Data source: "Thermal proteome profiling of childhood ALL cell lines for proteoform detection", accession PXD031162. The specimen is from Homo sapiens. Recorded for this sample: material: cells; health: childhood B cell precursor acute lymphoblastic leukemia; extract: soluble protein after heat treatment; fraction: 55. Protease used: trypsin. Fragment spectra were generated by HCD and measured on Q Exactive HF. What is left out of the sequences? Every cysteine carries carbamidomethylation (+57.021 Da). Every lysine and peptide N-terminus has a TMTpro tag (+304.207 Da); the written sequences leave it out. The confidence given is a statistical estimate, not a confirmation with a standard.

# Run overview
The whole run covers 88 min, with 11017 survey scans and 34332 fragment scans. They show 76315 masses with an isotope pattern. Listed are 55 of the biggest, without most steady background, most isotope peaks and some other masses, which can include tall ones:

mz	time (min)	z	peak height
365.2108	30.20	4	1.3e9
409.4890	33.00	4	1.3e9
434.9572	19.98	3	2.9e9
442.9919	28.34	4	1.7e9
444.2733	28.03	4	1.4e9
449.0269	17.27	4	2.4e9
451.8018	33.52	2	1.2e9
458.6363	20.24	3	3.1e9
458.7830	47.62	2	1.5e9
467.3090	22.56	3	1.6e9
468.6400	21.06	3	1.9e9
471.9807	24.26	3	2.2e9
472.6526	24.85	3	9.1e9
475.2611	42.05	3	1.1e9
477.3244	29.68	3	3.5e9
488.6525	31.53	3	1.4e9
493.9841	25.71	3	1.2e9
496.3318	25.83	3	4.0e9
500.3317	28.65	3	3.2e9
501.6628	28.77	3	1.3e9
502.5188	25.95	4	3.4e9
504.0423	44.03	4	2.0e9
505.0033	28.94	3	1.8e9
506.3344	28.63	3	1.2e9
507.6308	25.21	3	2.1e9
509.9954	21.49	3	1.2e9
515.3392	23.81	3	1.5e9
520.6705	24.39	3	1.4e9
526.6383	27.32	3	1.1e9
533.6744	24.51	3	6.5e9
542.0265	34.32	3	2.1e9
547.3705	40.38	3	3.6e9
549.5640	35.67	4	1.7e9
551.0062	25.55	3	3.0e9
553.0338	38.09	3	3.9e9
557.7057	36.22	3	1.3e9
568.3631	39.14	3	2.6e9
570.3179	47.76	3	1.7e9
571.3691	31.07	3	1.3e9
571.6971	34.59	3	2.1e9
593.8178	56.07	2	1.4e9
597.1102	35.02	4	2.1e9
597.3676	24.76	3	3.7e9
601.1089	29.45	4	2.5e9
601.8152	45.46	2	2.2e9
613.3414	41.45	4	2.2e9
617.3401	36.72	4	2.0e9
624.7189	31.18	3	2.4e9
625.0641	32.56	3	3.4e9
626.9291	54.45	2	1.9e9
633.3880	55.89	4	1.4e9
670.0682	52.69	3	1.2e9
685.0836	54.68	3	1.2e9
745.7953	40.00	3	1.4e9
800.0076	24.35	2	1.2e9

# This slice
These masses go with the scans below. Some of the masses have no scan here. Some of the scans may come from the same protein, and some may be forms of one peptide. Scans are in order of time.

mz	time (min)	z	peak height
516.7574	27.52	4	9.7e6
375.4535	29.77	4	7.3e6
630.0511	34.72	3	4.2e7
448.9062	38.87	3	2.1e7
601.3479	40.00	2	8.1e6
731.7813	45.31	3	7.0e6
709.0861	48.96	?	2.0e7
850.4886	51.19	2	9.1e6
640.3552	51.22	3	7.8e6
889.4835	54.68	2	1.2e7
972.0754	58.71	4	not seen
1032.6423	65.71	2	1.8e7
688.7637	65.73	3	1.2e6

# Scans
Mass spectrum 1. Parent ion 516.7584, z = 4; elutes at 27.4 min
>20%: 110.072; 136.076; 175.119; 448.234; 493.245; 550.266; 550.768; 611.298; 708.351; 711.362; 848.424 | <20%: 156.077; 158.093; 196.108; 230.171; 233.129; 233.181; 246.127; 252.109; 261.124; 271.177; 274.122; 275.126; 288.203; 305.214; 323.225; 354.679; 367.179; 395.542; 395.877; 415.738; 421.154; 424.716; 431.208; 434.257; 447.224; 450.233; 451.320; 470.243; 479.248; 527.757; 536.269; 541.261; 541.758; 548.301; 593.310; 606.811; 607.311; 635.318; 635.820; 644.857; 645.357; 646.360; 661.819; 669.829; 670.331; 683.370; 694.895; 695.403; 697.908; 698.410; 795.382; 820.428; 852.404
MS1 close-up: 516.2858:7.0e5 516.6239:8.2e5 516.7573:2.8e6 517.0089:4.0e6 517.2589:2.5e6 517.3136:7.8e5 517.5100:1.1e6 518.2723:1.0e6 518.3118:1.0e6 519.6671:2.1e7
Ion assignments: y1 175.119, y2 288.203, y3 448.234, y4 611.298, y5 708.351, y5++ 354.679, y6 795.382, y7 852.404, b1 434.257, b2 548.301, b3 711.362, b4 848.424, b4++ 424.716, b5++ 493.245, b6++ 550.266, b6+++ 367.179, b7++ 606.811, b8++ 635.318, y1-NH3 158.093, y2-NH3 271.177, y3-NH3 431.208, b6-H2O++ 541.261, b6-NH3++ 541.758, b9-H2O++ 669.829, a3 683.370, a4 820.428, internal PY-CO 233.129, internal CL-CO 246.127, internal HN 252.109, internal PY 261.124, internal CL 274.122, internal HH 275.126, internal PYC 421.154, imm H 110.072, imm Y 136.076, tag ion 305.214, b6++ isotope 550.768
Leading candidate: ENYHHNIGSPYCLR
How sure: 0.99
From: WD repeat-containing protein 11 (WDR11, Q9BZH6)

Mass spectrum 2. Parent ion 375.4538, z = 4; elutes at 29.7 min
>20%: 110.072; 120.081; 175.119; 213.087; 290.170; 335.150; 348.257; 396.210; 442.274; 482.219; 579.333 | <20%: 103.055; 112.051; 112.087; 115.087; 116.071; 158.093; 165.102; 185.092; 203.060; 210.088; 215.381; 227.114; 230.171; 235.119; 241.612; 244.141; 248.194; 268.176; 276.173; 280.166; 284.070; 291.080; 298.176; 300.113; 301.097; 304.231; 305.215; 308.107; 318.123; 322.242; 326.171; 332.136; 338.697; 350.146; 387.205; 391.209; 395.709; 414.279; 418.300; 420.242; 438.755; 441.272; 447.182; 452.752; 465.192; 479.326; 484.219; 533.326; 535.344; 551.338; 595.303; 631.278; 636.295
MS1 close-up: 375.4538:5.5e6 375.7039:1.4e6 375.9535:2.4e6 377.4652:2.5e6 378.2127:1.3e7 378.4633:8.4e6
Ion assignments: y1 175.119, y2 335.150, y3 482.219, y3++ 241.612, y4 595.303, b1 442.274, b2 579.333, b2++ 290.170, b3++ 338.697, b4++ 396.210, b5++ 452.752, y1-NH3 158.093, y2-NH3 318.123, y3-NH3 465.192, b4-H2O++ 387.205, a1 414.279, a2 551.338, internal PD-CO 185.092, internal PD 213.087, internal HP 235.119, internal FC 308.107, internal PDL 326.171, internal HPD 350.146, imm H 110.072, imm R-NH3 112.087, imm F 120.081, tag ion 305.215
Leading candidate: HHPDLIFCR
How sure: 0.99
From: PHD finger-like domain-containing protein 5A (PHF5A, Q7RTV0)

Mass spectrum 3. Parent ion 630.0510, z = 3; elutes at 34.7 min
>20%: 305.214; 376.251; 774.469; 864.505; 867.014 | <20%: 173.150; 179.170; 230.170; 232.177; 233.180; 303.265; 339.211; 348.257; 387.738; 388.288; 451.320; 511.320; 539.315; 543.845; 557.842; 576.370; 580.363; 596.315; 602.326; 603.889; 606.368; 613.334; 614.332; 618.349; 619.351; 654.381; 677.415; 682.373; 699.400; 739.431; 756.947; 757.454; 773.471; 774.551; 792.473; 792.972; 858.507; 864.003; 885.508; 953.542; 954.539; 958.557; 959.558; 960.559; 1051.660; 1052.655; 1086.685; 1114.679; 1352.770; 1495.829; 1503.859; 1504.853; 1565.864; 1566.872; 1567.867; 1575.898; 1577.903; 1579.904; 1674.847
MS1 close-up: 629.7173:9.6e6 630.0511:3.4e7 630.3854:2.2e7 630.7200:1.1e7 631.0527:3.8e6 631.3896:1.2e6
Ion assignments: y1 451.320, y2 580.363, y3 677.415, y3++ 339.211, y4 774.469, y4++ 387.738, y5++ 603.889, y7++ 756.947, b1 376.251, b2 539.315, b3 682.373, b4 1114.679, b4++ 557.842, b5++ 606.368, a1 348.257, a2 511.320, a3 654.381, a4 1086.685, internal E[Methyl]K 576.370, internal YE[Methyl]K 739.431, tag ion 305.214, y7++ isotope 757.454
Leading candidate: AYE[Methyl]KPPEK
How sure: 0.90
From: Interleukin enhancer-binding factor 2 (ILF2, Q12905)

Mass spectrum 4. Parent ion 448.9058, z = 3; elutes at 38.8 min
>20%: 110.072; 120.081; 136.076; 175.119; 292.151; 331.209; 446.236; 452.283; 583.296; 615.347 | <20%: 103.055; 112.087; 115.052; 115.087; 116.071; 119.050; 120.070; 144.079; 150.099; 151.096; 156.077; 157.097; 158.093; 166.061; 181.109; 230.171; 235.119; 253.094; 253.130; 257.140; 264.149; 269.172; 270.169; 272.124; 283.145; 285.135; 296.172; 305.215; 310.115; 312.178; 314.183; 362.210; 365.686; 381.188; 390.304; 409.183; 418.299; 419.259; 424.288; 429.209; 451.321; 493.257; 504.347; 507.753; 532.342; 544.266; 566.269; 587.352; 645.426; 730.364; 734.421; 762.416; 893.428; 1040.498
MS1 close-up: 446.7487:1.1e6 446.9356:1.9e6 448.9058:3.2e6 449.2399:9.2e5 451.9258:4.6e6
Ion assignments: y1 175.119, y3 331.209, y4 446.236, y5 583.296, y5++ 292.151, y6 730.364, y6++ 365.686, y7 893.428, b1 452.283, b2 615.347, b3 762.416, b5++ 507.753, y1-NH3 158.093, y3-NH3 314.183, y4-NH3 429.209, y5-NH3 566.269, y5-H2O++ 283.145, a1 424.288, a2 587.352, a3 734.421, internal GV 157.097, internal HD 253.094, internal FH-CO 257.140, internal DGV 272.124, internal FH 285.135, internal HDG 310.115, internal HDGV 409.183, imm H 110.072, imm R-NH3 112.087, imm F 120.081, imm Y 136.076, tag ion 305.215
Leading candidate: FYFHDGVR
How sure: 0.99
From: Importin-5 (IPO5, O00410)

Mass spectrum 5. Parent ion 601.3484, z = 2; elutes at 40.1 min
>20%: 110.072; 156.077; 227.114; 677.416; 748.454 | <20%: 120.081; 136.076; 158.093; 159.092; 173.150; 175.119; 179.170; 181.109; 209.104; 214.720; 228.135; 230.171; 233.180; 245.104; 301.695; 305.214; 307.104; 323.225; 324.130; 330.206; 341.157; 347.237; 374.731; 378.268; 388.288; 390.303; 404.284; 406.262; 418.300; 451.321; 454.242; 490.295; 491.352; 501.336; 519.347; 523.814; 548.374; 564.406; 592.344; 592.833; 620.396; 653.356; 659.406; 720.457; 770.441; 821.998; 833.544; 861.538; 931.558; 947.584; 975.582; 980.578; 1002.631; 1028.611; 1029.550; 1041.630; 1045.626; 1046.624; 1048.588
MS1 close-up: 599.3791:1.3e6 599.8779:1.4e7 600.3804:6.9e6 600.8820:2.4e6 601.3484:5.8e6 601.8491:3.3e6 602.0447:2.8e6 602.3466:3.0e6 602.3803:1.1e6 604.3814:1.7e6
Ion assignments: y1 156.077, y2 227.114, y3 341.157, y4 454.242, b1 406.262, b2 519.347, b3 620.396, b4 677.416, b5 748.454, b6 861.538, b7 975.582, b8 1046.624, y2-H2O 209.104, y3-NH3 324.130, b2-H2O 501.336, b4-H2O 659.406, b8-H2O 1028.611, a1 378.268, a2 491.352, a5 720.457, a6 833.544, a7 947.584, parent-H2O++ 592.344, parent-NH3++ 592.833, internal LN 228.135, imm H 110.072, tag ion 305.214
Leading candidate: TLTGALNAH
How sure: 0.99
From: WD repeat-containing protein 11 (WDR11, Q9BZH6)

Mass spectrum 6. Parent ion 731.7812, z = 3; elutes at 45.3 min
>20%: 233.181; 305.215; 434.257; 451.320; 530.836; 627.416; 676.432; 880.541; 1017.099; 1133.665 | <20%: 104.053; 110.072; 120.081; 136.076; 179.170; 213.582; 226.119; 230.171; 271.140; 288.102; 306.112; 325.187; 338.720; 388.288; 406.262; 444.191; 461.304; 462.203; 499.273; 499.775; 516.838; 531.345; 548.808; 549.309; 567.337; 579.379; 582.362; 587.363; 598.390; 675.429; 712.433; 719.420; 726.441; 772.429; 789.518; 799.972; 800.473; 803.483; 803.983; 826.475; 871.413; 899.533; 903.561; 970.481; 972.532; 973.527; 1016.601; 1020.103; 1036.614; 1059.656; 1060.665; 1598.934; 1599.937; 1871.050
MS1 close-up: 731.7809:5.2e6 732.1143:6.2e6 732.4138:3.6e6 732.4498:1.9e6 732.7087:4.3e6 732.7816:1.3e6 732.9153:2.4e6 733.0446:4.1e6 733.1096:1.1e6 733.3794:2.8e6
Ion assignments: y1 451.320, y2 598.390, y3 712.433, y4 826.475, y6 1036.614, y7 1133.665, y7++ 567.337, y10++ 880.541, y10+++ 587.363, b1 434.257, b4 1060.665, b4++ 530.836, b7-H2O++ 675.429, a1 406.262, internal PLN 325.187, internal PPK 627.416, imm F 120.081, tag ion 305.215
Leading candidate: EPPKPPLNNFK
How sure: 0.99
From: Sex comb on midleg-like protein 2 (SCML2, Q9UQR0)

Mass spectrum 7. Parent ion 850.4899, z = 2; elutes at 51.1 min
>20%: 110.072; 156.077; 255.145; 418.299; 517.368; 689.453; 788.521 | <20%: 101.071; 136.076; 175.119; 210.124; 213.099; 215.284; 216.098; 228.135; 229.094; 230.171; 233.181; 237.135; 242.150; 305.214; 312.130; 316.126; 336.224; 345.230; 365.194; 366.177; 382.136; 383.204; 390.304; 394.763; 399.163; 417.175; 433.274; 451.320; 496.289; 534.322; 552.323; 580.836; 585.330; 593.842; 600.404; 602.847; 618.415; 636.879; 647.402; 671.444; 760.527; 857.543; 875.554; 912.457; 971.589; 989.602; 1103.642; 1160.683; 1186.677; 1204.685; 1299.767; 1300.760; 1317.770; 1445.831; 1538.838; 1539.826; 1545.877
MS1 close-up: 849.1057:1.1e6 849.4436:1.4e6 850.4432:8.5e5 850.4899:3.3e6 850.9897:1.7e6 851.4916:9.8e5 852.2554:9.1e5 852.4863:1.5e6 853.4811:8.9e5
Ion assignments: y1 156.077, y2 255.145, y3 383.204, y4 496.289, y8 912.457, b1 418.299, b2 517.368, b3 618.415, b4 689.453, b5 788.521, b6 875.554, b7 989.602, b8 1103.642, b9 1204.685, b10 1317.770, b11 1445.831, y2-H2O 237.135, y3-H2O 365.194, y3-NH3 366.177, b3-H2O 600.404, b4-H2O 671.444, b6-H2O 857.543, b7-H2O 971.589, b9-H2O 1186.677, b10-H2O 1299.767, a1 390.304, a5 760.527, internal NT 216.098, internal QV 228.135, internal NN 229.094, internal IQ 242.150, internal SNN 316.126, internal SNNT 417.175, imm Q 101.071, imm H 110.072, tag ion 305.214, b10-H2O isotope 1300.760
Leading candidate: LVTAVSNNTIQVH
How sure: 0.99
From: WD repeat and HMG-box DNA-binding protein 1 (WDHD1, O75717)

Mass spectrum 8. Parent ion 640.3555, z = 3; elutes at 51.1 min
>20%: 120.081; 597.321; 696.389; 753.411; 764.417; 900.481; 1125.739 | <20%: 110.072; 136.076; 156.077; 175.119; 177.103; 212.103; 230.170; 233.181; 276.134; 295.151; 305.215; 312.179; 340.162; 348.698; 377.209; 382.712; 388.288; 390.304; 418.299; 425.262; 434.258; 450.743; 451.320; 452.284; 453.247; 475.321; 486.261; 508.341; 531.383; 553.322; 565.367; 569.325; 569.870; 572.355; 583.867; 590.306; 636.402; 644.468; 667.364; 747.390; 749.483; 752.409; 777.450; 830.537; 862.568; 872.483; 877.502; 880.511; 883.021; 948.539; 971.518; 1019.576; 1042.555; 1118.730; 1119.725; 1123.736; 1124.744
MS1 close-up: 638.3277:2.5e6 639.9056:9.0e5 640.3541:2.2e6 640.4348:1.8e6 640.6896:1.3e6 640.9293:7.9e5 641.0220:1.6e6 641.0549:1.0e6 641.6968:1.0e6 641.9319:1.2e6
Ion assignments: y1 175.119, y2 312.179, y3 425.262, y4 553.322, y5 667.364, y6 764.417, y6++ 382.712, y7 877.502, y8 948.539, y9 1019.576, b1 434.258, b2 597.321, b3 696.389, b4 753.411, b5 900.481, b6 971.518, b7 1042.555, y2-NH3 295.151, y6-NH3 747.390, a2 569.325, a5 872.483, internal PN 212.103, internal GFA 276.134, internal PNQ 340.162, internal LPNQ 453.247, internal PNQLH 590.306, imm H 110.072, imm F 120.081, imm Y 136.076, tag ion 305.215
Leading candidate: EYVGFAALPNQLHR
How sure: 0.99
From: Septin-1 (SEPTIN1, Q8WYJ6)

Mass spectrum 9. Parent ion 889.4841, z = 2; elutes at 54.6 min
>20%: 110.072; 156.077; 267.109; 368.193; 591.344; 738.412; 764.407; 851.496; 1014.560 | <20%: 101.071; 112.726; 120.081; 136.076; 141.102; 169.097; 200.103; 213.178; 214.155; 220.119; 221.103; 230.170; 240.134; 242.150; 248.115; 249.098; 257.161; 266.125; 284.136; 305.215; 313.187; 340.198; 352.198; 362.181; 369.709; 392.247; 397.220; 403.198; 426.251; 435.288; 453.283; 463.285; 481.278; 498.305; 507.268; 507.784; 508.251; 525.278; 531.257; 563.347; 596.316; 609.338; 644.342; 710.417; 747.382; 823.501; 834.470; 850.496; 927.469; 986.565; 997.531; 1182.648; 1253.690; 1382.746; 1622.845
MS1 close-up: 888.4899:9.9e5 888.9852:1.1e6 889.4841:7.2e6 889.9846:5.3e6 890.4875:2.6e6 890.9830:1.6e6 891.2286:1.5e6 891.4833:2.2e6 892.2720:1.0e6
Ion assignments: y1 156.077, y2 284.136, y3 397.220, y4 525.278, y5 596.316, y7 764.407, y8 927.469, b1 392.247, b2 463.285, b3 591.344, b4 738.412, b5 851.496, b6 1014.560, b8 1182.648, b9 1253.690, y2-H2O 266.125, y2-NH3 267.109, y4-H2O 507.268, y4-NH3 508.251, y7-NH3 747.382, b5-NH3 834.470, b6-NH3 997.531, a2 435.288, a3 563.347, a4 710.417, a5 823.501, a6 986.565, internal PA-CO 141.102, internal PA 169.097, internal AQ 200.103, internal QL-CO 214.155, internal PAA 240.134, internal QL 242.150, internal AQL 313.187, internal PAAQ 368.193, internal YPAA 403.198, internal PAAQL 481.278, internal PAAQLQ 609.338, imm Q 101.071, imm H 110.072, imm F 120.081, imm Y 136.076, tag ion 305.215
Leading candidate: SAQFLYPAAQLQH
How sure: 0.99
From: Alpha-mannosidase 2C1 (MAN2C1, Q9NTJ4)

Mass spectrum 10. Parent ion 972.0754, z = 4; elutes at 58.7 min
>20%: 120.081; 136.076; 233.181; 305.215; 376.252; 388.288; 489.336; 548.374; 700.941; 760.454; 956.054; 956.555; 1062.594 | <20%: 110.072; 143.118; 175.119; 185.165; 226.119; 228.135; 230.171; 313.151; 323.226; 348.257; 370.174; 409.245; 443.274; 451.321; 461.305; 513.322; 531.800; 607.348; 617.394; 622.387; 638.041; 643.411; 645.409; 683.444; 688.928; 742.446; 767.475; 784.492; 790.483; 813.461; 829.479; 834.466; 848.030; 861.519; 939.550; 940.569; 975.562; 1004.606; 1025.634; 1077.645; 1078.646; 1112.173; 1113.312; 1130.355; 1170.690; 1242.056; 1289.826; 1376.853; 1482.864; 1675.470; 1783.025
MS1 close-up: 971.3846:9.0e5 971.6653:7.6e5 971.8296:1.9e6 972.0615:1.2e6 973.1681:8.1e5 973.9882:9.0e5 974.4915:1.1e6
Ion assignments: y1 451.321, y2 548.374, y4 760.454, y6++ 645.409, y7 1376.853, y7++ 688.928, b1 376.252, b4 683.444, b5 784.492, b8++ 700.941, y4-H2O 742.446, a1 348.257, internal PPLT 409.245, internal PPVVVD 607.348, internal PSK 617.394, tag ion 305.215
Leading candidate: APPLTPSKPPVVVDWASGVSPKPDPK selected as M+2
How sure: 0.90
From: RAS guanyl-releasing protein 1 (RASGRP1, O95267)

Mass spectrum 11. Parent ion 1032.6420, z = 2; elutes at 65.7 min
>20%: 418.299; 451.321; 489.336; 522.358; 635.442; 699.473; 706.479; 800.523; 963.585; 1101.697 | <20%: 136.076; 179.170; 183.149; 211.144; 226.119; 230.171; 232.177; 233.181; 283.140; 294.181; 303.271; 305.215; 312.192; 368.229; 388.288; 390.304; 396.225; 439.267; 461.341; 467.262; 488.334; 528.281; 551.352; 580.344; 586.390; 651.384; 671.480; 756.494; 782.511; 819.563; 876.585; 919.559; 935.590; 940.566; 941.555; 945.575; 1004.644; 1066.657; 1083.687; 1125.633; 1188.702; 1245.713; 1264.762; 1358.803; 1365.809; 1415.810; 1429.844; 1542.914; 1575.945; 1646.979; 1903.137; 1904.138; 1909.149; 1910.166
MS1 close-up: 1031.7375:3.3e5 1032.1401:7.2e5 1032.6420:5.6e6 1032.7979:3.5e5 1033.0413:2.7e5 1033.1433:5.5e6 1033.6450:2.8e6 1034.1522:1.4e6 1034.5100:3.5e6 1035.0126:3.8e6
Ion assignments: y1 451.321, y2 522.358, y3 635.442, y4 706.479, y5 819.563, y6 876.585, y7 1004.644, y8 1101.697, y8++ 551.352, y9 1264.762, y10 1365.809, y12 1575.945, y13 1646.979, b1 418.299, b2 489.336, b3 586.390, b4 699.473, b5 800.523, b6 963.585, b8 1188.702, b9 1245.713, b10 1358.803, b11 1429.844, b12 1542.914, b5-H2O 782.511, b6-H2O 945.575, a1 390.304, a2 461.341, a4 671.480, a6 935.590, internal PI-CO 183.149, internal PI 211.144, internal PQ 226.119, internal PQG 283.140, internal PIT-H2O 294.181, internal PIT 312.192, internal PQGL 396.225, internal PQGLA 467.262, internal PQGLAL 580.344, imm Y 136.076, tag ion 305.215
Leading candidate: LAPITYPQGLALAK
How sure: 0.99
From: Ras-related C3 botulinum toxin substrate 2 (RAC2, P15153)

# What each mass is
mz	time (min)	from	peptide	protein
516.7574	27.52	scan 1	ENYHHNIGSPYCLR	WDR11
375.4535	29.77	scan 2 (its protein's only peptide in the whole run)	HHPDLIFCR	PHF5A (rests on one peptide)
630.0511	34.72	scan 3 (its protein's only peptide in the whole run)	AYE[Methyl]KPPEK	ILF2 (rests on one peptide)
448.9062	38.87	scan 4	FYFHDGVR	IPO5
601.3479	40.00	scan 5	TLTGALNAH	WDR11
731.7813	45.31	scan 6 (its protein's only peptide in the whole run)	EPPKPPLNNFK	SCML2 (rests on one peptide)
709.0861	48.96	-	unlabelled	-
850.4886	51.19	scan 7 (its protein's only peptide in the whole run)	LVTAVSNNTIQVH	WDHD1 (rests on one peptide)
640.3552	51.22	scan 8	EYVGFAALPNQLHR	SEPTIN1
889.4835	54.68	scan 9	SAQFLYPAAQLQH	MAN2C1
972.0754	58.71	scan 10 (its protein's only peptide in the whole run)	APPLTPSKPPVVVDWASGVSPKPDPK selected as M+2	RASGRP1 (rests on one peptide)
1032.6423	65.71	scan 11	LAPITYPQGLALAK	RAC2
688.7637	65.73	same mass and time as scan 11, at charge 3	LAPITYPQGLALAK	RAC2

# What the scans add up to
- Scans 1 and 5: 2 peptides of WD repeat-containing protein 11 (WDR11, Q9BZH6). These scans cover residues 14-22 and 72-85 of its 1224 residues.